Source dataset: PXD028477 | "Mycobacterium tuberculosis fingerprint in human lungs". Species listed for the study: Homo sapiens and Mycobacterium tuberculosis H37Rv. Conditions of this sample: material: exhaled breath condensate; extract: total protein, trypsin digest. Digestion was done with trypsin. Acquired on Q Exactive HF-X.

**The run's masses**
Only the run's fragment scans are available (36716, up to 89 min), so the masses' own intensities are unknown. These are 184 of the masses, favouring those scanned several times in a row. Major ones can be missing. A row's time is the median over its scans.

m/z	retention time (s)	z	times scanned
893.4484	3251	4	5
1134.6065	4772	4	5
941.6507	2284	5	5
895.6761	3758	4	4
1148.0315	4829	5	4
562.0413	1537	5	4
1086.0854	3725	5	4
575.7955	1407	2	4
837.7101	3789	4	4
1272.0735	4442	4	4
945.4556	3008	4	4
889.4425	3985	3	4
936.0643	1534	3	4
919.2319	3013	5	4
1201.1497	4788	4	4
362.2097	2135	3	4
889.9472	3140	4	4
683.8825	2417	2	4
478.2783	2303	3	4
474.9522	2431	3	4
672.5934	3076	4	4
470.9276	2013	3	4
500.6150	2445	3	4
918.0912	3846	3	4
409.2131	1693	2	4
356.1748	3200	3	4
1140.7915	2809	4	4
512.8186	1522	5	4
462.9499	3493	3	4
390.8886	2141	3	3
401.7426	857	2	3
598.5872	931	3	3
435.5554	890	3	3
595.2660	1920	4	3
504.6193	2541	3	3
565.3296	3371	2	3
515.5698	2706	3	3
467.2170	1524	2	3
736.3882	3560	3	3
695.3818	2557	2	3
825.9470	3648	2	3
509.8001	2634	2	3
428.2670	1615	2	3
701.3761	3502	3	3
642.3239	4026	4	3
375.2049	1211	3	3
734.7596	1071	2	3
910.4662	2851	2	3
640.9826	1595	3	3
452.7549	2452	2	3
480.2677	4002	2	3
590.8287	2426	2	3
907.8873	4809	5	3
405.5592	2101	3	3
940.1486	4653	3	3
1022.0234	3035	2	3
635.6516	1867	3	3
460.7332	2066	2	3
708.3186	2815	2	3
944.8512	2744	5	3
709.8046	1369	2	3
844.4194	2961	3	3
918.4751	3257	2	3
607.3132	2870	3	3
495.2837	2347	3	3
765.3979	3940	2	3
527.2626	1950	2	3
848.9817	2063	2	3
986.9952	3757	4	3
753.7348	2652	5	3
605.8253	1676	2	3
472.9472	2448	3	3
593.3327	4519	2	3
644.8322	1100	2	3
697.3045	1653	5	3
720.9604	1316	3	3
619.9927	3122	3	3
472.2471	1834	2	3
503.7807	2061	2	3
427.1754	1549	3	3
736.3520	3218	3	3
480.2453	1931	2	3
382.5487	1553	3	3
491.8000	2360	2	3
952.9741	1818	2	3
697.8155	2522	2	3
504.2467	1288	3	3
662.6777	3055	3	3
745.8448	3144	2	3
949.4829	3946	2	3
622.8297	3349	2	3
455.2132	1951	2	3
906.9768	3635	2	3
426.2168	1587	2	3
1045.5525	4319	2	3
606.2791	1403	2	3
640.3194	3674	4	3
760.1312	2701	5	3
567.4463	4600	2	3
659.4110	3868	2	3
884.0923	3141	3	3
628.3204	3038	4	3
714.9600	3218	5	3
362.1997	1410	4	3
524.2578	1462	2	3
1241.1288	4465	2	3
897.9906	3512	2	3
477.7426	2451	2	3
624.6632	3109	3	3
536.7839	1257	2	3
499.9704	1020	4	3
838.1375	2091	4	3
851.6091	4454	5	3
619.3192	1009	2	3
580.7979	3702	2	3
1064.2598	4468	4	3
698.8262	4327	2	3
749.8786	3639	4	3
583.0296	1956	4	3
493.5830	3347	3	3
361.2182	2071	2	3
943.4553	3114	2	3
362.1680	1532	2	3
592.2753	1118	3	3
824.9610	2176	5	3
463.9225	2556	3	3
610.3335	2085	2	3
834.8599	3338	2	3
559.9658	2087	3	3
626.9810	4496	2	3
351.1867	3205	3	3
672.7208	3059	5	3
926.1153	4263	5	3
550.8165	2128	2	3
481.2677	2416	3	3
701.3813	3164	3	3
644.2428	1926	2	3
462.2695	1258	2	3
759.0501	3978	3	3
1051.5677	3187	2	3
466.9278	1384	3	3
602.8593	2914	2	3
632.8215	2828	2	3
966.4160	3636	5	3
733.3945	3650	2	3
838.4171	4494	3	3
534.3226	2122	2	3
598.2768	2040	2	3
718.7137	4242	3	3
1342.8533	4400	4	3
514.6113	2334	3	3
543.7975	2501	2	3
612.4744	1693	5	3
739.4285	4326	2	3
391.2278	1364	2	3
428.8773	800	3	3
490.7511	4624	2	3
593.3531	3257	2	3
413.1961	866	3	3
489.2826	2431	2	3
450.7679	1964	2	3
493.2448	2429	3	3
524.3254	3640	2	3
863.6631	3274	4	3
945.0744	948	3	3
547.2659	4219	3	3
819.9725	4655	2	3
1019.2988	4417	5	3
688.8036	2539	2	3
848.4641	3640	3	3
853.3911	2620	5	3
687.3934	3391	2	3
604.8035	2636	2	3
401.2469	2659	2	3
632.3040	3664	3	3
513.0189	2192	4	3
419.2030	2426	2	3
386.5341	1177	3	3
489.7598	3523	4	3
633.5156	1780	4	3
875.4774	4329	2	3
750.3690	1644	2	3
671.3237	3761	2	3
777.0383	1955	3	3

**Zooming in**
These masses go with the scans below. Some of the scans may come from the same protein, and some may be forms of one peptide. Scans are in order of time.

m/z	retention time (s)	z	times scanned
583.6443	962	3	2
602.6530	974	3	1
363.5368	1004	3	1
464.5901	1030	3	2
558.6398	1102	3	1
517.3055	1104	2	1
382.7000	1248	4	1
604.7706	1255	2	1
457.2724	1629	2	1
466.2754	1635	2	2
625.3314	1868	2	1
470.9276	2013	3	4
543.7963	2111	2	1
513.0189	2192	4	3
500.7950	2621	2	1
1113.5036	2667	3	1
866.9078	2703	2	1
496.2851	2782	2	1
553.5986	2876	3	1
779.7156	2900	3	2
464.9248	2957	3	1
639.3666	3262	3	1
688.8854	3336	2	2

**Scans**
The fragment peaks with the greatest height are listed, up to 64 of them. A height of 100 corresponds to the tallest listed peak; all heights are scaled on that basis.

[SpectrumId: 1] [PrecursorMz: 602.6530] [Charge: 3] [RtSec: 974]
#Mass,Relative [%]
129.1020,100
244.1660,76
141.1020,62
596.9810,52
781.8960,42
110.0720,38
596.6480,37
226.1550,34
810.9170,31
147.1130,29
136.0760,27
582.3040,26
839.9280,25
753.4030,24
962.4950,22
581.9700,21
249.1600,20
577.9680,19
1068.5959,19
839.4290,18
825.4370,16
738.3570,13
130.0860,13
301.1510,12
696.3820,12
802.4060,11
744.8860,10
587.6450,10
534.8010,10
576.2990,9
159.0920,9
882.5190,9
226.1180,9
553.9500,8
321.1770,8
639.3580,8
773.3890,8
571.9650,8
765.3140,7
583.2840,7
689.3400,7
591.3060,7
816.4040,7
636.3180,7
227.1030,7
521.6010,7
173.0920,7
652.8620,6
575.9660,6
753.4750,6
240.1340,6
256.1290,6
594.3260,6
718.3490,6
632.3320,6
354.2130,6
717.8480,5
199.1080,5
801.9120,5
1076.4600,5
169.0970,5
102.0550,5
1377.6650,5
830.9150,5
Annotated peaks:
m/z 102.0550: E immonium
m/z 110.0720: H immonium
m/z 129.1020: y1-H2O+
m/z 130.0860: y1-NH3+
m/z 147.1130: y1+
m/z 159.0920: W immonium
m/z 226.1180: int(PQ)
m/z 226.1550: y2-H2O+
m/z 244.1660: y2+
m/z 301.1510: b2+
m/z 354.2130: int(PQK)
m/z 534.8010: y8++
m/z 583.2840: b5-H2O+
m/z 594.3260: y9-H2O++
m/z 596.6480: parent-H2O+++
m/z 596.9810: parent-NH3+++
m/z 652.8620: y10++
m/z 696.3820: y11++
m/z 717.8480: b11++
m/z 718.3490: b11++ M+1
m/z 738.3570: b6+
m/z 744.8860: y12-NH3++
m/z 753.4030: y12++
m/z 753.4750: y6+
m/z 773.3890: b12-NH3++
m/z 781.8960: b12++
m/z 801.9120: y13-H2O++
m/z 802.4060: y13-NH3++
m/z 810.9170: y13++
m/z 882.5190: y7+
m/z 1068.5959: y8+
Best hit: K[+57.0215]DNSVHWERPQKPK [70%] or other [30%]
From: Alpha-2-macroglobulin (A2M, P01023), if the peptide is right

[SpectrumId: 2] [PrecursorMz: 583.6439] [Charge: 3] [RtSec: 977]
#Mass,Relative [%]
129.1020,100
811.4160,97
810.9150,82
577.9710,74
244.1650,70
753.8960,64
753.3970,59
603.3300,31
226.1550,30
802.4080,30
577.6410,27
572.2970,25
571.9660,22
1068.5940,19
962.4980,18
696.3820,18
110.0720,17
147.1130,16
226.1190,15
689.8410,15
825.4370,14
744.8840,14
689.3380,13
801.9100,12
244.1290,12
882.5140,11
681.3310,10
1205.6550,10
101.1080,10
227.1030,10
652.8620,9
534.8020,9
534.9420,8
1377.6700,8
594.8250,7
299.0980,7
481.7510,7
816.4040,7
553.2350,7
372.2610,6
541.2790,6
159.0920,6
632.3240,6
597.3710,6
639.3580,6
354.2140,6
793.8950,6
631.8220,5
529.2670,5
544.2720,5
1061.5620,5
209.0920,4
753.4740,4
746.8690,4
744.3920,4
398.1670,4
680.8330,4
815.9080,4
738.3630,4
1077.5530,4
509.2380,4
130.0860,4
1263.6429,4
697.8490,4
Annotated peaks:
m/z 101.1080: a1+
m/z 110.0720: H immonium
m/z 129.1020: y1-H2O+
m/z 130.0860: y1-NH3+
m/z 147.1130: y1+
m/z 159.0920: W immonium
m/z 226.1190: b2-H2O+
m/z 226.1550: y2-H2O+
m/z 227.1030: b2-NH3+
m/z 244.1290: b2+
m/z 244.1650: y2+
m/z 354.2140: int(PQK)
m/z 372.2610: y3+
m/z 534.8020: y8++
m/z 544.2720: b5+
m/z 577.6410: parent-H2O+++
m/z 577.9710: parent-NH3+++
m/z 597.3710: y5+
m/z 603.3300: y9++
m/z 652.8620: y10++
m/z 681.3310: b6+
m/z 689.3380: b11++
m/z 689.8410: b11++ M+1
m/z 696.3820: y11++
m/z 753.4740: y6+
m/z 801.9100: b13++
m/z 802.4080: y13-NH3++
m/z 810.9150: y13++
m/z 811.4160: y13++ M+1
m/z 882.5140: y7+
m/z 1068.5940: y8+
m/z 1205.6550: y9+
m/z 1377.6700: b11+
Best hit: KDNSVHWERPQKPK [99%]
From: Alpha-2-macroglobulin (A2M, P01023)

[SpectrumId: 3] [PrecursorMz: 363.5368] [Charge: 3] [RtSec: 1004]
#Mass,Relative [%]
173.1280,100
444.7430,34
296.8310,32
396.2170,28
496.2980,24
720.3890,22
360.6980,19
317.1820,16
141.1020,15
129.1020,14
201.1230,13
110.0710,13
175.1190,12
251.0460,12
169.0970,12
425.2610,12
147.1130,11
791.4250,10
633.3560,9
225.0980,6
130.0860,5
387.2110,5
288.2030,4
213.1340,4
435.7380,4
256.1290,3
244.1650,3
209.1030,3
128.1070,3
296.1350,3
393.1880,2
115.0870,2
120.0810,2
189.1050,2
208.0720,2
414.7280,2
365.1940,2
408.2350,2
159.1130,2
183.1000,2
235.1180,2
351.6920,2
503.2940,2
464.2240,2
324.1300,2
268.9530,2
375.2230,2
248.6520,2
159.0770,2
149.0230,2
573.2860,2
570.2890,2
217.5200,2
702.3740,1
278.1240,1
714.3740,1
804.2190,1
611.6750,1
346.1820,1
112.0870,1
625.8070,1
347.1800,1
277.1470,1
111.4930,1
Annotated peaks:
m/z 110.0710: H immonium
m/z 112.0870: R-NH3 immonium
m/z 141.1020: int(PA-CO)
m/z 159.0770: int(AS)
m/z 169.0970: int(PA)
m/z 173.1280: a2+
m/z 175.1190: y1+
m/z 201.1230: b2+
m/z 209.1030: int(HA)
m/z 213.1340: y3++
m/z 225.0980: int(SH)
m/z 248.6520: y4++
m/z 256.1290: int(PAS)
m/z 278.1240: int(ASH-H2O)
m/z 288.2030: y2+
m/z 296.1350: int(ASH)
m/z 296.8310: y8+++
m/z 317.1820: y5++
m/z 351.6920: y6-H2O++
m/z 360.6980: y6++
m/z 387.2110: y7-H2O++
m/z 393.1880: int(PASH)
m/z 396.2170: y7++
m/z 408.2350: y3-NH3+
m/z 425.2610: y3+
m/z 435.7380: y8-H2O++
m/z 444.7430: y8++
m/z 464.2240: int(PASHA)
m/z 496.2980: y4+
m/z 633.3560: y5+
m/z 702.3740: y6-H2O+
m/z 720.3890: y6+
m/z 791.4250: y7+
Best hit: SLPASHAHLR [99%]
From: Alpha-2-macroglobulin (A2M, P01023)

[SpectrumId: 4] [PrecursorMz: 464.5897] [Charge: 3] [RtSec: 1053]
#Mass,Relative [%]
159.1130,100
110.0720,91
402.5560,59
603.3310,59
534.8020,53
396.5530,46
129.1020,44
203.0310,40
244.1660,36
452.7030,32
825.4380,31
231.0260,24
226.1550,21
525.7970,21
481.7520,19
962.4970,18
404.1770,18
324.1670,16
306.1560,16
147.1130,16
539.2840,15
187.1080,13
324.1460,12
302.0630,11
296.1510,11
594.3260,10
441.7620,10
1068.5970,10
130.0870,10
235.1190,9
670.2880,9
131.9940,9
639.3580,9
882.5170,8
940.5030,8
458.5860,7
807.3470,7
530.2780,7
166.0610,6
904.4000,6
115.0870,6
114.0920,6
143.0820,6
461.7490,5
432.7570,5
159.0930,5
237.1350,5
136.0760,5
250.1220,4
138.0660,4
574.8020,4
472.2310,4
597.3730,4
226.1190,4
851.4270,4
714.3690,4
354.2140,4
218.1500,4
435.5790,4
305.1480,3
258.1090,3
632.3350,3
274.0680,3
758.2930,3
Against scan 2, the neutral mass is about 357.16 Da lighter. Shared peaks include that scan's y1+, y2+, y5+, y7+, y8+, y8++ and y9++. Shifted by that mass: scan 2's b5+ to 187.1080 (b2+ here), b6+ to 324.1670 (b3+ here).
Annotated peaks:
m/z 110.0720: H immonium
m/z 129.1020: y1-H2O+
m/z 130.0870: y1-NH3+
m/z 147.1130: y1+
m/z 159.0930: W immonium
m/z 159.1130: a2+
m/z 187.1080: b2+
m/z 226.1190: int(PQ)
m/z 226.1550: y2-H2O+
m/z 237.1350: int(VH)
m/z 244.1660: y2+
m/z 296.1510: int(HW-CO)
m/z 306.1560: b3-H2O+
m/z 324.1460: int(HW)
m/z 324.1670: b3+
m/z 354.2140: int(PQK)
m/z 402.5560: y9+++
m/z 432.7570: y7-H2O++
m/z 435.5790: y10+++
m/z 441.7620: y7++
m/z 458.5860: parent-H2O+++
m/z 472.2310: int(WER)
m/z 525.7970: y8-H2O++
m/z 534.8020: y8++
m/z 574.8020: b9++
m/z 594.3260: y9-H2O++
m/z 597.3730: y5+
m/z 603.3310: y9++
m/z 882.5170: y7+
m/z 1068.5970: y8+
Best hit: SVHWERPQKPK [99%]
From: Alpha-2-macroglobulin (A2M, P01023)

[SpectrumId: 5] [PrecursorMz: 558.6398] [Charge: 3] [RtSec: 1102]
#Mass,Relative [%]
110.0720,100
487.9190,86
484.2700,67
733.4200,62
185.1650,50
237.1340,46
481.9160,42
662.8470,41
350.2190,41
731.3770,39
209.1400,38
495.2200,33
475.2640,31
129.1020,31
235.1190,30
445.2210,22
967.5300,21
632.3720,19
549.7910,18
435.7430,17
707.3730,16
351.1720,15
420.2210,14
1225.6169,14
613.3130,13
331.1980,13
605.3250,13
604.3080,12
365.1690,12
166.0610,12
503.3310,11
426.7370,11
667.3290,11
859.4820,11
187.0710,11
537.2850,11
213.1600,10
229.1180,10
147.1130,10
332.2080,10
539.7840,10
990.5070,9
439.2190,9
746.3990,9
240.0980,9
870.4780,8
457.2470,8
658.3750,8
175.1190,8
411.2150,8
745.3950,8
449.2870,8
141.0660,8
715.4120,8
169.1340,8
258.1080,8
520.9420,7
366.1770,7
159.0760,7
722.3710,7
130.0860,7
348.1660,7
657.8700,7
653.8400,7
Annotated peaks:
m/z 110.0720: H immonium
m/z 129.1020: y1-H2O+
m/z 130.0860: y1-NH3+
m/z 147.1130: y1+
m/z 185.1650: a2+
m/z 209.1400: int(VH-CO)
m/z 213.1600: b2+
m/z 229.1180: int(VE)
m/z 235.1190: int(PH)
m/z 237.1340: int(VH)
m/z 332.2080: b3-H2O+
m/z 348.1660: int(HVE-H2O)
m/z 350.2190: b3+
m/z 366.1770: int(HVE)
m/z 426.7370: y7-H2O++
m/z 435.7430: y7++
m/z 449.2870: b4+
m/z 475.2640: y8-H2O++
m/z 484.2700: y8++
m/z 487.9190: y12+++
m/z 495.2200: int(HVEE)
m/z 503.3310: y4+
m/z 520.9420: y13+++
m/z 539.7840: y9-H2O++
m/z 604.3080: y10-H2O++
m/z 613.3130: y10++
m/z 632.3720: y5+
m/z 653.8400: y11-H2O++
m/z 662.8470: y11++
m/z 707.3730: b6+
m/z 715.4120: y6-H2O+
m/z 722.3710: y12-H2O++
m/z 731.3770: y12++
m/z 733.4200: y6+
m/z 870.4780: y7+
m/z 967.5300: y8+
m/z 1225.6169: y10+
Best hit: LVHVEEPHTETVRK [99%]
From: Alpha-2-macroglobulin (A2M, P01023)

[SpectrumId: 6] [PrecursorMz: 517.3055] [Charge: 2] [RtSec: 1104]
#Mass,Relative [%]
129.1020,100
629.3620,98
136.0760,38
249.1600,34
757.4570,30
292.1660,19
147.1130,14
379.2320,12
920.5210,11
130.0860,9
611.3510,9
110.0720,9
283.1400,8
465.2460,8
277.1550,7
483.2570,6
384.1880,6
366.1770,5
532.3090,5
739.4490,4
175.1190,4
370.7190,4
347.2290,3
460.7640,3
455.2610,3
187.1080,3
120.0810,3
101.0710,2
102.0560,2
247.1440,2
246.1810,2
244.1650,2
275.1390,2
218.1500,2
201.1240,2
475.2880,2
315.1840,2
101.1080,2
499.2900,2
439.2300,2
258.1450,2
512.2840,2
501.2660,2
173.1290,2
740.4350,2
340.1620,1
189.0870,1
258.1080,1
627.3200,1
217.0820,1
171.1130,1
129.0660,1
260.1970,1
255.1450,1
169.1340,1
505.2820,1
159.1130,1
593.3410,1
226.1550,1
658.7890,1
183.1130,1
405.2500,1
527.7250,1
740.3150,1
Annotated peaks:
m/z 101.0710: Q immonium
m/z 101.1080: K immonium
m/z 129.1020: y1-H2O+
m/z 130.0860: y1-NH3+
m/z 136.0760: Y immonium
m/z 147.1130: y1+
m/z 173.1290: int(TV-CO)
m/z 183.1130: int(TV-H2O)
m/z 201.1240: int(TV)
m/z 226.1550: int(KP)
m/z 246.1810: y2+
m/z 249.1600: a2+
m/z 258.1450: y5-NH3++
m/z 277.1550: b2+
m/z 283.1400: int(PGQ)
m/z 292.1660: int(YK)
m/z 315.1840: y6++
m/z 347.2290: y3+
m/z 370.7190: y7-NH3++
m/z 379.2320: y7++
m/z 384.1880: int(PGQT)
m/z 405.2500: b3+
m/z 460.7640: y8++
m/z 475.2880: y4+
m/z 483.2570: int(PGQTV)
m/z 532.3090: y5+
m/z 611.3510: y6-H2O+
m/z 629.3620: y6+
m/z 739.4490: y7-H2O+
m/z 740.4350: y7-NH3+
m/z 757.4570: y7+
m/z 920.5210: y8+
Best hit: IYKPGQTVK [99%]
From: Alpha-2-macroglobulin (A2M, P01023)

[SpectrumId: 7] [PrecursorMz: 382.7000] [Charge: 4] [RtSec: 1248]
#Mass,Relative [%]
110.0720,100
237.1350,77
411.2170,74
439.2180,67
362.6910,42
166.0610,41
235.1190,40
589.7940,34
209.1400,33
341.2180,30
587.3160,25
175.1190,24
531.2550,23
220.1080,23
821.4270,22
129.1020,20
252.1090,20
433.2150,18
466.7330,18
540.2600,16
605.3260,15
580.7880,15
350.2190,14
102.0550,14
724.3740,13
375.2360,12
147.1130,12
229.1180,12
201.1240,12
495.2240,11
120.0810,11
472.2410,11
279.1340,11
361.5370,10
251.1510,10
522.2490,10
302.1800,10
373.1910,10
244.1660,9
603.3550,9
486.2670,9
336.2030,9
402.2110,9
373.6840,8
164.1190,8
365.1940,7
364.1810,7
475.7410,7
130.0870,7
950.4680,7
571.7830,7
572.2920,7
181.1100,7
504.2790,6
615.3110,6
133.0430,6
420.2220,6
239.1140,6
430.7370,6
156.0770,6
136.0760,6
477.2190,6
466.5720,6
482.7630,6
Annotated peaks: none made
Best hit: no confident match

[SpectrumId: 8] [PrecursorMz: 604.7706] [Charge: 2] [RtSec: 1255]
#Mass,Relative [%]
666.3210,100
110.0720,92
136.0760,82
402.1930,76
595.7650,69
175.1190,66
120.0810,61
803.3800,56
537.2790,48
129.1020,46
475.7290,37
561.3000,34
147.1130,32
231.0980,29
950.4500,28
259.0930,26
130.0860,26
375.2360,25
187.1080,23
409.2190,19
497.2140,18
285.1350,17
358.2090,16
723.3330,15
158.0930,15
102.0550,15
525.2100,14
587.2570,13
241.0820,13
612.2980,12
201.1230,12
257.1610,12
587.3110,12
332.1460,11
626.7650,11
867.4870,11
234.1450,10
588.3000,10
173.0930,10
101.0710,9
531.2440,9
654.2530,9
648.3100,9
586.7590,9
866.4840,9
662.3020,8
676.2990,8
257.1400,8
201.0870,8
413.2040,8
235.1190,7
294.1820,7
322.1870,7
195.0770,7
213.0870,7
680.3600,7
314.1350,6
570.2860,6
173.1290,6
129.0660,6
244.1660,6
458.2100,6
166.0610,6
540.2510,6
Annotated peaks:
m/z 101.0710: Q immonium
m/z 102.0550: a1+
m/z 110.0720: H immonium
m/z 120.0810: F immonium
m/z 158.0930: y1-NH3+
m/z 175.1190: y1+
m/z 231.0980: a2+
m/z 241.0820: b2-H2O+
m/z 257.1400: int(FH-CO)
m/z 259.0930: b2+
m/z 285.1350: int(FH)
m/z 322.1870: y2+
m/z 402.1930: y6++
m/z 409.2190: y3+
m/z 475.7290: y7++
m/z 525.2100: b4-H2O+
m/z 531.2440: y8-H2O++
m/z 537.2790: y4+
m/z 540.2510: y8++
m/z 595.7650: parent-H2O++
m/z 648.3100: y5-H2O+
m/z 654.2530: b5-H2O+
m/z 666.3210: y5+
m/z 803.3800: y6+
m/z 950.4500: y7+
Best hit: EEFHEQSFR [99%]
From: Factor VII-activating protease (HABP2, Q14520)

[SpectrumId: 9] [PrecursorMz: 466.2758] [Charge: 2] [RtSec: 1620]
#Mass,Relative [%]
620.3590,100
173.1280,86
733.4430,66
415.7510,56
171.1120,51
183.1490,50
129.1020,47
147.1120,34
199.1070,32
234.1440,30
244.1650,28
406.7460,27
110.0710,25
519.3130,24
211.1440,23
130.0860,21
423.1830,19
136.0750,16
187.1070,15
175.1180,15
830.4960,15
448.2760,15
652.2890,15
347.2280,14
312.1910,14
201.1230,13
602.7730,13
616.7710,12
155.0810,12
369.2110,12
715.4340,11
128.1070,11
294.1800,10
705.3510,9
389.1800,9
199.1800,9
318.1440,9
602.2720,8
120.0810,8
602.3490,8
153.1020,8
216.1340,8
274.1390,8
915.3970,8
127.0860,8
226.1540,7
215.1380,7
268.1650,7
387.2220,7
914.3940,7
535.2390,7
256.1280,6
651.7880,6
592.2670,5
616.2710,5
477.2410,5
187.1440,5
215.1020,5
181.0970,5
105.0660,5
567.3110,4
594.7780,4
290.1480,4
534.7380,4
Annotated peaks:
m/z 129.1020: y1-H2O+
m/z 130.0860: y1-NH3+
m/z 147.1120: y1+
m/z 171.1120: a2+
m/z 173.1280: int(LS-CO)
m/z 181.0970: b2-H2O+
m/z 183.1490: int(PL-CO)
m/z 187.1440: int(LT-CO)
m/z 199.1070: b2+
m/z 201.1230: int(LS)
m/z 211.1440: int(PL)
m/z 215.1380: int(LT)
m/z 216.1340: y2-H2O+
m/z 234.1440: y2+
m/z 256.1280: int(TAT-H2O)
m/z 274.1390: int(TAT)
m/z 294.1800: b3-H2O+
m/z 312.1910: b3+
m/z 347.2280: y3+
m/z 387.2220: int(LTAT)
m/z 406.7460: y8-H2O++
m/z 415.7510: y8++
m/z 448.2760: y4+
m/z 519.3130: y5+
m/z 567.3110: b6-H2O+
m/z 602.3490: y6-H2O+
m/z 620.3590: y6+
m/z 715.4340: y7-H2O+
m/z 733.4430: y7+
m/z 830.4960: y8+
Best hit: TPLTATLSK [99%]
From: Immunoglobulin heavy constant alpha 1 (IGHA1, P01876)

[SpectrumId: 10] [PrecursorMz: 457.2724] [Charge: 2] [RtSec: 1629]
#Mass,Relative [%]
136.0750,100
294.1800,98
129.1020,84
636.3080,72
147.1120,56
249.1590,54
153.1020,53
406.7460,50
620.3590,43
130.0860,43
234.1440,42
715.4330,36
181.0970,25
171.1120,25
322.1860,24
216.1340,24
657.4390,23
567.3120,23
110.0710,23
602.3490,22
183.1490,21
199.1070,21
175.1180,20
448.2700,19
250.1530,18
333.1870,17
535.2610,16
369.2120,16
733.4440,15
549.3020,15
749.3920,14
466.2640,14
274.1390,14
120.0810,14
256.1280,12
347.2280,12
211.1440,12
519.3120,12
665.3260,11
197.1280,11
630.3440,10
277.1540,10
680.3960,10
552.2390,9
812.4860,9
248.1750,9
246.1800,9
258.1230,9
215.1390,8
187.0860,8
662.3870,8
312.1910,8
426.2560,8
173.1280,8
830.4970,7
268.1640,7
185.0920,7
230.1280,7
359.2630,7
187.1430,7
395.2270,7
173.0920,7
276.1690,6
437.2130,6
Annotated peaks:
m/z 129.1020: y1-H2O+
m/z 130.0860: y1-NH3+
m/z 147.1120: y1+
m/z 171.1120: a2+
m/z 173.0920: int(AT)
m/z 181.0970: b2-H2O+
m/z 183.1490: int(PL-CO)
m/z 187.1430: int(TL-CO)
m/z 197.1280: int(LT[-18.0106])
m/z 199.1070: b2+
m/z 211.1440: int(PL)
m/z 215.1390: int(TL)
m/z 216.1340: y2-H2O+
m/z 234.1440: y2+
m/z 250.1530: int(LT[-18.0106]A-H2O)
m/z 256.1280: int(T[-18.0106]AT)
m/z 268.1640: int(LT[-18.0106]A)
m/z 294.1800: b3-H2O+
m/z 312.1910: b3+
m/z 347.2280: y3+
m/z 369.2120: int(LT[-18.0106]AT)
m/z 395.2270: b4+
m/z 406.7460: y8++
m/z 466.2640: b5+
m/z 519.3120: y5+
m/z 549.3020: b6-H2O+
m/z 567.3120: b6+
m/z 602.3490: y6+
m/z 662.3870: b7-H2O+
m/z 680.3960: b7+
m/z 715.4330: y7+
m/z 812.4860: y8+
Best hit: TPLT[-18.0106]ATLSK [35%] or T[-18.0106]PLTATLSK [30%] or other [35%]
From: Immunoglobulin heavy constant alpha 1 (IGHA1, P01876), if the peptide is right

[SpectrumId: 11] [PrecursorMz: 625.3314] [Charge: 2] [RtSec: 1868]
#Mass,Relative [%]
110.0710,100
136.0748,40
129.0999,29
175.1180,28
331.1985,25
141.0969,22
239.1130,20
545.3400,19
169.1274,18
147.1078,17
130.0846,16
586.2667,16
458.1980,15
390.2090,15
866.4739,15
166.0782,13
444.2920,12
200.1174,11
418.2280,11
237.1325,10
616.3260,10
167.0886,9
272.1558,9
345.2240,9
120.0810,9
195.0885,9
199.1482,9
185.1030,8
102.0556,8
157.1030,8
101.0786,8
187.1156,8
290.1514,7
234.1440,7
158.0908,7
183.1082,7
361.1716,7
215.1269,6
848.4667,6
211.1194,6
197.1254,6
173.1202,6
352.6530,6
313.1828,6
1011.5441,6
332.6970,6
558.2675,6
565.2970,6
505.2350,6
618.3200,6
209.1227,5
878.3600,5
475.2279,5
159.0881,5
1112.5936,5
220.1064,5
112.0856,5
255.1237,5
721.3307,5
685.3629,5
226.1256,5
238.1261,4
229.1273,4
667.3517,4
Annotated peaks:
m/z 110.0710: H immonium
m/z 120.0810: F immonium
m/z 130.0846: y1-NH3+
m/z 136.0748: Y immonium
m/z 211.1194: a2+
m/z 234.1440: y2+
m/z 239.1130: b2+
m/z 313.1828: y3-H2O+
m/z 331.1985: y3+
m/z 418.2280: y4+
m/z 565.2970: y5+
m/z 616.3260: parent-H2O++
m/z 667.3517: b6-H2O+
m/z 685.3629: b6+
m/z 1011.5441: y9+
m/z 1112.5936: y10+
Best hit: HTAYLVFSPSK [99%]
From: Alpha-2-macroglobulin (A2M, P01023)

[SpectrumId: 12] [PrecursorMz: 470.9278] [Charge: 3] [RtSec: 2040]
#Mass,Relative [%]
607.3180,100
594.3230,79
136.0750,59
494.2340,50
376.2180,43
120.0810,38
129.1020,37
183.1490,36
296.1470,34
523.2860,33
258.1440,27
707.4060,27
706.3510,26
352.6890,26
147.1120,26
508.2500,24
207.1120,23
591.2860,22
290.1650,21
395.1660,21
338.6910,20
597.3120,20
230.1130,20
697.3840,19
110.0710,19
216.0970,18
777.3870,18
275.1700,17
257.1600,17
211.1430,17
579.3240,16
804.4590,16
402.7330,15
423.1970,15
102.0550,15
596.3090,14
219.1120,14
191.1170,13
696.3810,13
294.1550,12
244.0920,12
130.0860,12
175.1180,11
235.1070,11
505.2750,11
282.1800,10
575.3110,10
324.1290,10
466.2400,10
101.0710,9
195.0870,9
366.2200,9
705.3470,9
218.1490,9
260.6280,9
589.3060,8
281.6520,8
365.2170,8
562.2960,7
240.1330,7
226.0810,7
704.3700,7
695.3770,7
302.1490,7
Annotated peaks:
m/z 101.0710: Q immonium
m/z 102.0550: E immonium
m/z 110.0710: H immonium
m/z 120.0810: F immonium
m/z 129.1020: a2+
m/z 130.0860: y1-NH3+
m/z 147.1120: y1+
m/z 183.1490: int(LP-CO)
m/z 191.1170: int(AF-CO)
m/z 195.0870: int(GH)
m/z 211.1430: int(LP)
m/z 219.1120: int(AF)
m/z 230.1130: int(TQ)
m/z 257.1600: y2-H2O+
m/z 258.1440: y2-NH3+
m/z 275.1700: y2+
m/z 282.1800: int(ALP)
m/z 294.1550: b3+
m/z 324.1290: int(GHE)
m/z 352.6890: b7++
m/z 376.2180: y3+
m/z 395.1660: int(GHEA)
m/z 402.7330: y7++
m/z 423.1970: b4+
m/z 466.2400: a5+
m/z 494.2340: b5+
m/z 505.2750: y4-H2O+
m/z 523.2860: y4+
m/z 579.3240: a6+
m/z 589.3060: b6-H2O+
m/z 594.3230: y5+
m/z 607.3180: b6+
m/z 704.3700: b7+
m/z 707.4060: y6+
m/z 804.4590: y7+
Best hit: VGHEALPLAFTQK [99%]
From: Immunoglobulin heavy constant alpha 1 (IGHA1, P01876) (or a close relative)

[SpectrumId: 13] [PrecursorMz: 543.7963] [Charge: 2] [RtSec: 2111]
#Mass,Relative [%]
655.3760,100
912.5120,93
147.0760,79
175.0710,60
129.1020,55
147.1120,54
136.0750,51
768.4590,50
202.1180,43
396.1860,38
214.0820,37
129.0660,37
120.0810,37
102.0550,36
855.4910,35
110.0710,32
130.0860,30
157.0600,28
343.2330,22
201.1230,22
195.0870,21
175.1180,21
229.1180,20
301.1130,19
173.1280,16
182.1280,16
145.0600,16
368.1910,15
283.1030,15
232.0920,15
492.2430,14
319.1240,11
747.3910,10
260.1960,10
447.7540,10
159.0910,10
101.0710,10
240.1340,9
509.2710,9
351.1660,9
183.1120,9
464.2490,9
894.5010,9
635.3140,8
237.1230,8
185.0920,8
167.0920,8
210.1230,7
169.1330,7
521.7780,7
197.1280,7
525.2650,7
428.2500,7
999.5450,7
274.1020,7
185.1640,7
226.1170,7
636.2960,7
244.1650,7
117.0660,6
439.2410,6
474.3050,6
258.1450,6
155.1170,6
Annotated peaks:
m/z 117.0660: int(SG-CO)
m/z 129.1020: y1-H2O+
m/z 130.0860: y1-NH3+
m/z 145.0600: int(SG)
m/z 147.0760: a2+
m/z 147.1120: y1+
m/z 157.0600: b2-H2O+
m/z 173.1280: int(SL-CO)
m/z 175.0710: b2+
m/z 183.1120: int(SL-H2O)
m/z 201.1230: int(SL)
m/z 214.0820: b3-H2O+
m/z 232.0920: b3+
m/z 240.1340: int(GSL-H2O)
m/z 258.1450: int(GSL)
m/z 260.1960: y2+
m/z 283.1030: int(NN[-17.0265]A)
m/z 301.1130: b4-H2O+
m/z 319.1240: b4+
m/z 396.1860: int(LNN[-17.0265]A)
m/z 428.2500: y4+
m/z 447.7540: y9-H2O++
m/z 525.2650: y5-NH3+
m/z 655.3760: y6+
m/z 768.4590: y7+
m/z 855.4910: y8+
m/z 894.5010: y9-H2O+
m/z 912.5120: y9+
m/z 999.5450: y10+
Best hit: SSGSLLNN[-17.0265]AIK [60%] or SSGSLLN[-17.0265]NAIK [10%] or other [30%]
From: Alpha-2-macroglobulin (A2M, P01023) (or a close relative), if the peptide is right

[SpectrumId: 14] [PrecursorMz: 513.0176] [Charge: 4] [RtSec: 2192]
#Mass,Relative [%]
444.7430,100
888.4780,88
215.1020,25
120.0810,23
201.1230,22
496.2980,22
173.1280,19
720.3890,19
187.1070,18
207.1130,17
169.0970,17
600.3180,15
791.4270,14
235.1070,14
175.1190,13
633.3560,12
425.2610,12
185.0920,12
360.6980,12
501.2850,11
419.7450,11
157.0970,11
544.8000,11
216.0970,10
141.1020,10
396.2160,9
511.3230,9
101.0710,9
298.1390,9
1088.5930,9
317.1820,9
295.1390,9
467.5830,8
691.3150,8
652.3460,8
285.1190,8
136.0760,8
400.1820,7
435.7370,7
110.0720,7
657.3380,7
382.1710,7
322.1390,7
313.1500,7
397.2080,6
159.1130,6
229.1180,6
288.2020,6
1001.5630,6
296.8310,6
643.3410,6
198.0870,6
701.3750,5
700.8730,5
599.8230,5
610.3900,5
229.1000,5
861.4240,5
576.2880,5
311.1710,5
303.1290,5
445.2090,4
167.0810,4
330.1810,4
Against scan 3, the neutral mass is about 960.45 Da heavier. Shared peaks include scan 3's y5+, y5++, y6+, y6++, y7+, y7++, y8++ and y8+++.
Annotated peaks:
m/z 101.0710: Q immonium
m/z 110.0720: H immonium
m/z 120.0810: F immonium
m/z 141.1020: int(PA-CO)
m/z 157.0970: int(SP-CO)
m/z 167.0810: int(SP-H2O)
m/z 169.0970: int(PA)
m/z 173.1280: int(LS-CO)
m/z 175.1190: y1+
m/z 185.0920: int(SP)
m/z 187.1070: a2+
m/z 198.0870: int(SQ-H2O)
m/z 201.1230: int(LS)
m/z 207.1130: int(SF-CO)
m/z 215.1020: b2+
m/z 216.0970: int(SQ)
m/z 229.1180: int(DL)
m/z 235.1070: int(SF)
m/z 285.1190: int(SQS-H2O)
m/z 288.2020: y2+
m/z 295.1390: int(PSQ-H2O)
m/z 296.8310: y8+++
m/z 303.1290: int(SQS)
m/z 313.1500: int(PSQ)
m/z 317.1820: y5++
m/z 322.1390: int(SFS)
m/z 360.6980: y6++
m/z 396.2160: y7++
m/z 397.2080: b4-H2O+
m/z 400.1820: int(SPSQ)
m/z 425.2610: y3+
m/z 435.7370: y8-H2O++
m/z 444.7430: y8++
m/z 467.5830: y13+++
m/z 496.2980: y4+
m/z 501.2850: y9++
m/z 544.8000: y10++
m/z 599.8230: y11-H2O++
m/z 600.3180: y11-NH3++
m/z 633.3560: y5+
m/z 643.3410: y12-H2O++
m/z 652.3460: y12++
m/z 700.8730: y13++
m/z 701.3750: y13++ M+1
m/z 720.3890: y6+
m/z 791.4270: y7+
m/z 888.4780: y8+
m/z 1001.5630: y9+
m/z 1088.5930: y10+
Best hit: VDLSFSPSQSLPASHAHLR [99%]
From: Alpha-2-macroglobulin (A2M, P01023)

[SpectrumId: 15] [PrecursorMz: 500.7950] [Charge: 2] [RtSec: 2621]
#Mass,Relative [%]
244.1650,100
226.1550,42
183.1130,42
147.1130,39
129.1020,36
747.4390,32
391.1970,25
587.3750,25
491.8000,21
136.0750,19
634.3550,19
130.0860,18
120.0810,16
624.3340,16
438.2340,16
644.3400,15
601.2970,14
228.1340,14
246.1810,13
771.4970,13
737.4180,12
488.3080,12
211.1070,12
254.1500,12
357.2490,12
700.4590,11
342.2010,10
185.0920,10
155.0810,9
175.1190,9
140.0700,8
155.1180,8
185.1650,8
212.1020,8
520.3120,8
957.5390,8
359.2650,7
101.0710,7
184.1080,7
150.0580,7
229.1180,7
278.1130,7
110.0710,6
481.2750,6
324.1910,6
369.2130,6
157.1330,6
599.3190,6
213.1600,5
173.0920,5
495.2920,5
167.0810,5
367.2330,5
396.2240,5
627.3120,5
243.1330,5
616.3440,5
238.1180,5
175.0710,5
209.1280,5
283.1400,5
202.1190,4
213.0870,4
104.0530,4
Annotated peaks:
m/z 129.1020: y1-H2O+
m/z 130.0860: y1-NH3+
m/z 136.0750: Y immonium
m/z 147.1130: y1+
m/z 155.0810: b2+
m/z 155.1180: int(T[-18.0106]V-CO)
m/z 183.1130: int(T[-18.0106]V)
m/z 185.1650: int(VL-CO)
m/z 213.1600: int(VL)
m/z 226.1550: a3+
m/z 228.1340: int(LN)
m/z 244.1650: y2+
m/z 254.1500: b3+
m/z 278.1130: int(NY)
m/z 357.2490: y3+
m/z 367.2330: b4+
m/z 391.1970: int(LNY)
m/z 481.2750: b5+
m/z 520.3120: y4+
m/z 616.3440: a6+
m/z 627.3120: b6-NH3+
m/z 634.3550: y5+
m/z 644.3400: b6+
m/z 747.4390: y6+
Best hit: AT[-18.0106]VLNYLPK [70%] or other [30%]
From: Alpha-2-macroglobulin (A2M, P01023) (or a close relative), if the peptide is right

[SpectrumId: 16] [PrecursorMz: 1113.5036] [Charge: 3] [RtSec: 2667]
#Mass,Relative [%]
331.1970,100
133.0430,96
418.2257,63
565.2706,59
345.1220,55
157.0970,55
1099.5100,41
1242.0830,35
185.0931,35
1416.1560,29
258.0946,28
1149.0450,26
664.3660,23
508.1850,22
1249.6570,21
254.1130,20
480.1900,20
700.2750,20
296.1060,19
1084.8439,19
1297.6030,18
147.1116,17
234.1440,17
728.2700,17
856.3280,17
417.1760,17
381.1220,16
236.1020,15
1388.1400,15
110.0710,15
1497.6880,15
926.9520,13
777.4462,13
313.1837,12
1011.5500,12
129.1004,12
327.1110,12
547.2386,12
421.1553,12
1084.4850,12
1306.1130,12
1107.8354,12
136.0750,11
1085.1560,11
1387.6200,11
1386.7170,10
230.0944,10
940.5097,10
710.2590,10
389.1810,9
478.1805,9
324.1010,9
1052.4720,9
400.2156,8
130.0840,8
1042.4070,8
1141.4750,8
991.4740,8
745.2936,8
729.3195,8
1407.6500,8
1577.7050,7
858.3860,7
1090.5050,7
Compared with scan 11, this peptide measures about 2088.84 Da heavier. Recurring here: that scan's y2+, y3+, y4+ and y9+.
Annotated peaks:
m/z 110.0710: H immonium
m/z 129.1004: y1-H2O+
m/z 130.0840: y1-NH3+
m/z 133.0430: C(cam) immonium
m/z 136.0750: Y immonium
m/z 147.1116: y1+
m/z 157.0970: a2+
m/z 185.0931: b2+
m/z 234.1440: y2+
m/z 296.1060: int(C[+57.0215]Y-CO)
m/z 313.1837: y3-H2O+
m/z 324.1010: int(C[+57.0215]Y)
m/z 327.1110: b3-H2O+
m/z 331.1970: y3+
m/z 345.1220: b3+
m/z 381.1220: int(C[+57.0215]YG)
m/z 400.2156: y4-H2O+
m/z 418.2257: y4+
m/z 421.1553: int(PC[+57.0215]Y)
m/z 480.1900: a4+
m/z 508.1850: b4+
m/z 664.3660: y6+
m/z 700.2750: a6+
m/z 710.2590: b6-H2O+
m/z 728.2700: b6+
m/z 777.4462: y7+
m/z 856.3280: b7+
m/z 926.9520: y16++
m/z 940.5097: y8+
m/z 991.4740: y17++
m/z 1011.5500: y9+
m/z 1042.4070: b8+
m/z 1084.4850: y27+++
m/z 1090.5050: y19-H2O++
m/z 1099.5100: y19++
m/z 1141.4750: b9+
m/z 1149.0450: y20++
m/z 1242.0830: y21++
m/z 1249.6570: y11+
m/z 1297.6030: y22-NH3++
m/z 1306.1130: y22++
m/z 1386.7170: y12+
m/z 1407.6500: y24-NH3++
m/z 1416.1560: y24++
m/z 1497.6880: y25++
m/z 1577.7050: y26++
Best hit: SPC[+57.0215]YGYQWVSEEHEEAHHTAYLVFSPSK [99%]
From: Alpha-2-macroglobulin (A2M, P01023)

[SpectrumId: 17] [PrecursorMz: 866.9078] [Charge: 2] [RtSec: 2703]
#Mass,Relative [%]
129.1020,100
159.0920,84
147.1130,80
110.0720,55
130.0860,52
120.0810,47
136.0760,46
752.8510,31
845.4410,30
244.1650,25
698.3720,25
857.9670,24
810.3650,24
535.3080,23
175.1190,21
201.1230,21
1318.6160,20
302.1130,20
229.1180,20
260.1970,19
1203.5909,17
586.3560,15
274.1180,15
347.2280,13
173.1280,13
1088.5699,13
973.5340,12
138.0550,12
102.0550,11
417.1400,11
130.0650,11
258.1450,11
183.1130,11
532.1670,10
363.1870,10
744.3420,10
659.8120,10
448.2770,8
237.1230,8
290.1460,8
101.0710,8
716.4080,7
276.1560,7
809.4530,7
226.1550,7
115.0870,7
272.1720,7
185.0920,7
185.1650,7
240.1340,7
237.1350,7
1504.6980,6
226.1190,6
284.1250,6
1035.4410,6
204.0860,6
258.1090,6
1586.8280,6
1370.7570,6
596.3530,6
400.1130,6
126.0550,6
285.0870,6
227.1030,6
Annotated peaks:
m/z 120.0810: F immonium
m/z 129.1020: y1-H2O+
m/z 130.0860: y1-NH3+
m/z 136.0760: Y immonium
m/z 147.1130: y1+
m/z 159.0920: W immonium
m/z 201.1230: a2+
m/z 229.1180: b2+
m/z 260.1970: y2+
m/z 274.1180: int(DW-CO)
m/z 302.1130: int(DW)
m/z 347.2280: y3+
m/z 417.1400: int(DWD)
m/z 448.2770: y4+
m/z 532.1670: int(DWDD)
m/z 535.3080: y5+
m/z 659.8120: y11++
m/z 698.3720: y6+
m/z 744.3420: y12-NH3++
m/z 752.8510: y12++
m/z 810.3650: y13++
m/z 845.4410: y7+
m/z 973.5340: y8+
m/z 1035.4410: b8+
m/z 1088.5699: y9+
m/z 1203.5909: y10+
m/z 1318.6160: y11+
m/z 1504.6980: y12+
Best hit: IDWDDDKFYSTSLK [99%]
From: Immunoglobulin heavy variable 2-70D (IGHV2-70D, A0A0C4DH43)

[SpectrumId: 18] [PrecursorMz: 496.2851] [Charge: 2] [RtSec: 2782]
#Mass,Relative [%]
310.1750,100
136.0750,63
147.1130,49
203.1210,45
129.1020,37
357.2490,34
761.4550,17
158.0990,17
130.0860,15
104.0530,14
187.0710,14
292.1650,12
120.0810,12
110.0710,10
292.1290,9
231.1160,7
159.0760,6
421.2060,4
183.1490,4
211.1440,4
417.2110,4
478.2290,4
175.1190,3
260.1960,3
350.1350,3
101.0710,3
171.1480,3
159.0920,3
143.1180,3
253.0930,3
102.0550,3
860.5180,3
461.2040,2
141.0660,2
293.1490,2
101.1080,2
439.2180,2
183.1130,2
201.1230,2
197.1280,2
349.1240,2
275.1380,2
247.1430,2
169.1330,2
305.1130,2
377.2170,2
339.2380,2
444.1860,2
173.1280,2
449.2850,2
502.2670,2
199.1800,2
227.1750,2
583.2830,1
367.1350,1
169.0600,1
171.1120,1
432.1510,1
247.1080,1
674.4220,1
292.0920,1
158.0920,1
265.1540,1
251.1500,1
Annotated peaks:
m/z 101.1080: K immonium
m/z 104.0530: M immonium
m/z 120.0810: F immonium
m/z 129.1020: y1-H2O+
m/z 130.0860: y1-NH3+
m/z 147.1130: y1+
m/z 203.1210: a2+
m/z 231.1160: b2+
m/z 260.1960: y2+
m/z 292.1290: int(SGF)
m/z 339.2380: y3-H2O+
m/z 357.2490: y3+
m/z 674.4220: y6+
m/z 761.4550: y7+
m/z 860.5180: y8+
Best hit: MVSGFIPLK [99%]
From: Alpha-2-macroglobulin (A2M, P01023) (or a close relative)

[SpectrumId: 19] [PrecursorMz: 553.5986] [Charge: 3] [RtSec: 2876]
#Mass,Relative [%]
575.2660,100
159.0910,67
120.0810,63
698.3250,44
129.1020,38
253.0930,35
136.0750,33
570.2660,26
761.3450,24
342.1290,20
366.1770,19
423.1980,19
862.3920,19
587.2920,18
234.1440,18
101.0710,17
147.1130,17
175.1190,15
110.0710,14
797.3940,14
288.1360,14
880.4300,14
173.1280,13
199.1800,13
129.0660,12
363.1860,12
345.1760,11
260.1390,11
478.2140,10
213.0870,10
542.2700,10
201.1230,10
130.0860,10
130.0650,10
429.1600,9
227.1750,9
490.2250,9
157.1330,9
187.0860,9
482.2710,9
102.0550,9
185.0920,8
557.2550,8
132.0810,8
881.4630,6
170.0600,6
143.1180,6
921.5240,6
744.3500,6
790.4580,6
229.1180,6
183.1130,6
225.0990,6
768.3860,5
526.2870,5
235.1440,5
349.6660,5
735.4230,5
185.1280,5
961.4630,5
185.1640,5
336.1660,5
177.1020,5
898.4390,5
Annotated peaks:
m/z 101.0710: Q immonium
m/z 102.0550: E immonium
m/z 110.0710: H immonium
m/z 120.0810: F immonium
m/z 129.1020: y1-H2O+
m/z 130.0860: y1-NH3+
m/z 147.1130: y1+
m/z 159.0910: W immonium
m/z 173.1280: int(VT-CO)
m/z 183.1130: int(VT-H2O)
m/z 185.0920: int(PD-CO)
m/z 201.1230: int(VT)
m/z 213.0870: int(PD)
m/z 225.0990: a2+
m/z 234.1440: y2+
m/z 253.0930: b2+
m/z 288.1360: y5++
m/z 342.1290: int(PDE)
m/z 345.1760: y3-H2O+
m/z 349.6660: b6++
m/z 363.1860: y3+
m/z 366.1770: b3+
m/z 423.1980: b4+
m/z 429.1600: int(PDES)
m/z 478.2140: y4+
m/z 542.2700: a5+
m/z 557.2550: y5-H2O+
m/z 570.2660: b5+
m/z 575.2660: y5+
m/z 698.3250: b6+
m/z 761.3450: y6+
m/z 797.3940: b7+
m/z 862.3920: y7+
m/z 880.4300: b8-H2O+
m/z 898.4390: b8+
m/z 961.4630: y8+
Best hit: DHLGFQVTWPDESK [99%]
From: Carboxypeptidase N subunit 2 (CPN2, P22792)

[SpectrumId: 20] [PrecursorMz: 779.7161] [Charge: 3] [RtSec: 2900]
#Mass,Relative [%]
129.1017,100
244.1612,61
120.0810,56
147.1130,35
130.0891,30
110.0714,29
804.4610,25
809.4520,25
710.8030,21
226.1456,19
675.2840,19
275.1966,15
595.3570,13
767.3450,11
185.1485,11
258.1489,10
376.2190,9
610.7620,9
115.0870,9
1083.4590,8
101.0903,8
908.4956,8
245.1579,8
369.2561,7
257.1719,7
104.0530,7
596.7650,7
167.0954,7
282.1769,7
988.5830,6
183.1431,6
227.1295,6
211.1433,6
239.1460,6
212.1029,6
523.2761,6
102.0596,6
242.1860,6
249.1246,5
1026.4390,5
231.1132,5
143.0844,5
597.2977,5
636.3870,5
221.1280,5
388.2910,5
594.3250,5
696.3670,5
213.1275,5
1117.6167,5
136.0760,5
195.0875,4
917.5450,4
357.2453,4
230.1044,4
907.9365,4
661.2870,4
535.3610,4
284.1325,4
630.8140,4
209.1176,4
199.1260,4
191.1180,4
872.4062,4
Against scan 12, this peptide measures about 926.36 Da heavier. Shared peaks include that scan's y1+, y3+, y5+ and y7+.
Annotated peaks:
m/z 104.0530: M immonium
m/z 110.0714: H immonium
m/z 120.0810: F immonium
m/z 129.1017: y1-H2O+
m/z 147.1130: y1+
m/z 376.2190: y3+
m/z 594.3250: y5+
m/z 610.7620: b11++
m/z 675.2840: b12++
m/z 710.8030: b13++
m/z 767.3450: b14++
m/z 804.4610: y7+
m/z 872.4062: b16++
m/z 907.9365: b17++
m/z 917.5450: y8+
m/z 988.5830: y9+
m/z 1026.4390: b9+
m/z 1083.4590: b10+
m/z 1117.6167: y10+
Best hit: KGDTFSC[+57.0215]MVGHEALPLAFTQK [99%]
From: Immunoglobulin heavy constant alpha 1 (IGHA1, P01876)

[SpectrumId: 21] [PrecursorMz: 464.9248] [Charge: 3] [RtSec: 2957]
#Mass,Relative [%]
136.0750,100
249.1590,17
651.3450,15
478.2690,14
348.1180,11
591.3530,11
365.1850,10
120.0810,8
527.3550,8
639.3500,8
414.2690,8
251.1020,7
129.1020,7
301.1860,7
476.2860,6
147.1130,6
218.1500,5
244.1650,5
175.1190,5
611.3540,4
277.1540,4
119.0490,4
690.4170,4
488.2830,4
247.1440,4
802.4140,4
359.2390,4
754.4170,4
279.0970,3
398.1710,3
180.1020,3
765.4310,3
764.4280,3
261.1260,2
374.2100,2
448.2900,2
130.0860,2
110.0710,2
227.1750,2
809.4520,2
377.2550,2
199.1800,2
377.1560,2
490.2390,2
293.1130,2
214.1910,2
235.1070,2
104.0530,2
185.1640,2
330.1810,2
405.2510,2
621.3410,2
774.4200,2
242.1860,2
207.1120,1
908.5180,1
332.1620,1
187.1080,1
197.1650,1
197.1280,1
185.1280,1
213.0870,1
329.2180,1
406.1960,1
Annotated peaks:
m/z 104.0530: M immonium
m/z 120.0810: F immonium
m/z 129.1020: y1-H2O+
m/z 130.0860: y1-NH3+
m/z 136.0750: Y immonium
m/z 147.1130: y1+
m/z 199.1800: int(LI-CO)
m/z 207.1120: int(SF-CO)
m/z 214.1910: a2+
m/z 218.1500: y2+
m/z 227.1750: int(LI)
m/z 235.1070: int(SF)
m/z 242.1860: b2+
m/z 249.1590: int(YL-CO)
m/z 261.1260: int(IM[+15.9949])
m/z 277.1540: int(YL)
m/z 301.1860: y3-CH4SO+
m/z 329.2180: b3+
m/z 332.1620: int(IM[+15.9949]A)
m/z 365.1850: y3+
m/z 374.2100: int(LIM[+15.9949])
m/z 398.1710: int(SFY)
m/z 414.2690: y4-CH4SO+
m/z 448.2900: a4+
m/z 476.2860: b4+
m/z 478.2690: y4+
m/z 527.3550: y5-CH4SO+
m/z 591.3530: y5+
m/z 611.3540: a5+
m/z 621.3410: b5-H2O+
m/z 639.3500: b5+
m/z 690.4170: y6-CH4SO+
m/z 754.4170: y6+
m/z 774.4200: a6+
m/z 802.4140: b6+
Best hit: KLSFYYLIM[+15.9949]AK [99%]
From: Alpha-2-macroglobulin (A2M, P01023)

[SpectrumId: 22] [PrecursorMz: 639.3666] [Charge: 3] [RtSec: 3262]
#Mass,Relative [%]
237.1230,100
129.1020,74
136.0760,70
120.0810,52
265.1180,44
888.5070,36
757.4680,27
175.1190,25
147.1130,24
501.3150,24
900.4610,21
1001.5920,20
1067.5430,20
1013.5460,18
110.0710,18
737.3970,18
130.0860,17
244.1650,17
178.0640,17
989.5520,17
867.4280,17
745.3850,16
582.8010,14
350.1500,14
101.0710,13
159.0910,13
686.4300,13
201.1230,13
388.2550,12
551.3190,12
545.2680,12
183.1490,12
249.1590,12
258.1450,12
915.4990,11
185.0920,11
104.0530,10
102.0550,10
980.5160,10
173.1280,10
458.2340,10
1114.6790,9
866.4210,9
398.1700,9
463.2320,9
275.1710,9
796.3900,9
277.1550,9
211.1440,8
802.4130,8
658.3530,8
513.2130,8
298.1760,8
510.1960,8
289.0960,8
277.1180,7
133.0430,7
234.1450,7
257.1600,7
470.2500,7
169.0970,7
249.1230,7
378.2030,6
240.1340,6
Annotated peaks:
m/z 104.0530: M immonium
m/z 120.0810: F immonium
m/z 136.0760: Y immonium
m/z 175.1190: y1+
m/z 257.1600: y2-NH3+
m/z 398.1700: int(SFY)
m/z 501.3150: y5+
m/z 686.4300: y6+
m/z 757.4680: y7+
m/z 802.4130: b6+
m/z 888.5070: y8+
m/z 915.4990: b7+
m/z 1001.5920: y9+
m/z 1114.6790: y10+
Best hit: KLSFYYLIMAK[+57.0215]GGIVR [40%] or other [60%]
From: Alpha-2-macroglobulin (A2M, P01023), if the peptide is right

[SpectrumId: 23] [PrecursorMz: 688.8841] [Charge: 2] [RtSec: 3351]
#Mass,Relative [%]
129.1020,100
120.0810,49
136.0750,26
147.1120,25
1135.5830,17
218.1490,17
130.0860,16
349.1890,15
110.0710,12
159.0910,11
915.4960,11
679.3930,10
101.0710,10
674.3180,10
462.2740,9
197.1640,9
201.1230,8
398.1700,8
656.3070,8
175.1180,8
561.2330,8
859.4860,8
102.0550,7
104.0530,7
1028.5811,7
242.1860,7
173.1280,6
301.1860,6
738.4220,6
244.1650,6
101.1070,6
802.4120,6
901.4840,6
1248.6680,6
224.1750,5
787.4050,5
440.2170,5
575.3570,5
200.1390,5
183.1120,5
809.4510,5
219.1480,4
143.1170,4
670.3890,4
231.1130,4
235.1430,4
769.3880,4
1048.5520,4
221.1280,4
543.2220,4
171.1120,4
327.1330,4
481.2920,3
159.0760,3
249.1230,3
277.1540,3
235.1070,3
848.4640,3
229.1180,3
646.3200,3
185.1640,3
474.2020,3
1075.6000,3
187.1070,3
Compared with scan 21, this peptide measures about 16.00 Da lighter. Recurring here: scan 21's b2+, b6+, y1+ and y2+. Moved by the same mass: scan 21's y3+ to 349.1890, y4+ to 462.2740, y5+ to 575.3570, y6+ to 738.4220.
Annotated peaks:
m/z 101.1070: a1+
m/z 104.0530: M immonium
m/z 120.0810: F immonium
m/z 129.1020: y1-H2O+
m/z 130.0860: y1-NH3+
m/z 136.0750: Y immonium
m/z 147.1120: y1+
m/z 200.1390: y2-H2O+
m/z 201.1230: y2-NH3+
m/z 218.1490: y2+
m/z 224.1750: b2-H2O+
m/z 235.1070: int(SF)
m/z 242.1860: b2+
m/z 277.1540: int(YL)
m/z 327.1330: int(YY)
m/z 349.1890: y3+
m/z 398.1700: int(SFY)
m/z 440.2170: int(YYL)
m/z 462.2740: y4+
m/z 474.2020: int(FYY)
m/z 561.2330: int(SFYY)
m/z 575.3570: y5+
m/z 738.4220: y6+
m/z 802.4120: b6+
m/z 901.4840: y7+
m/z 915.4960: b7+
m/z 1028.5811: b8+
m/z 1048.5520: y8+
m/z 1135.5830: y9+
m/z 1248.6680: y10+
Best hit: KLSFYYLIMAK [99%]
From: Alpha-2-macroglobulin (A2M, P01023)

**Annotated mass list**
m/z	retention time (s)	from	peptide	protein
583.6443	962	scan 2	KDNSVHWERPQKPK	A2M
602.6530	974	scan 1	K[+57.0215]DNSVHWERPQKPK (uncertain)	A2M, if the peptide is right
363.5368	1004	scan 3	SLPASHAHLR	A2M
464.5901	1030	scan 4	SVHWERPQKPK	A2M
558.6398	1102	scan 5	LVHVEEPHTETVRK	A2M
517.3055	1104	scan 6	IYKPGQTVK	A2M
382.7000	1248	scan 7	unknown	-
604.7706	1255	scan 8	EEFHEQSFR	HABP2
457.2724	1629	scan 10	TPLT[-18.0106]ATLSK (only a guess)	IGHA1, if the peptide is right
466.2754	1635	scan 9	TPLTATLSK	IGHA1
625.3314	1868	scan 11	HTAYLVFSPSK	A2M
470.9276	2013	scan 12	VGHEALPLAFTQK	IGHA1 (or a close relative)
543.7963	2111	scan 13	SSGSLLNN[-17.0265]AIK (uncertain)	A2M (or a close relative), if the peptide is right
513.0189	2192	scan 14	VDLSFSPSQSLPASHAHLR	A2M
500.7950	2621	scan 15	AT[-18.0106]VLNYLPK (uncertain)	A2M (or a close relative), if the peptide is right
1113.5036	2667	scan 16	SPC[+57.0215]YGYQWVSEEHEEAHHTAYLVFSPSK	A2M
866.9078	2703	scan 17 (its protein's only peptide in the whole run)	IDWDDDKFYSTSLK	IGHV2-70D (rests on one peptide)
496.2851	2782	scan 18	MVSGFIPLK	A2M (or a close relative)
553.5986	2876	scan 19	DHLGFQVTWPDESK	CPN2
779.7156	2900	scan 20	KGDTFSC[+57.0215]MVGHEALPLAFTQK	IGHA1
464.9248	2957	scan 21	KLSFYYLIM[+15.9949]AK	A2M
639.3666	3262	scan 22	KLSFYYLIMAK[+57.0215]GGIVR (only a guess)	A2M, if the peptide is right
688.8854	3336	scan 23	KLSFYYLIMAK	A2M

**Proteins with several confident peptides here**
- Scans 2, 3, 4, 5, 6, 11, 14, 16, 18, 21 and 23: 10 peptides of Alpha-2-macroglobulin (A2M, P01023). These scans cover residues 137-145, 429-456, 492-502, 568-586, 720-733, 1177-1190 and 1385-1393 of its 1474 residues. 1 of the peptides could also come from a close relative. Scans 1, 13, 15 and 22 may belong here too.
- Scans 9, 12 and 20: 3 peptides of Immunoglobulin heavy constant alpha 1 (IGHA1, P01876). These scans cover residues 213-221 and 307-327 of its 398 residues. 1 of the peptides could also come from a close relative. Scan 10 may belong here too.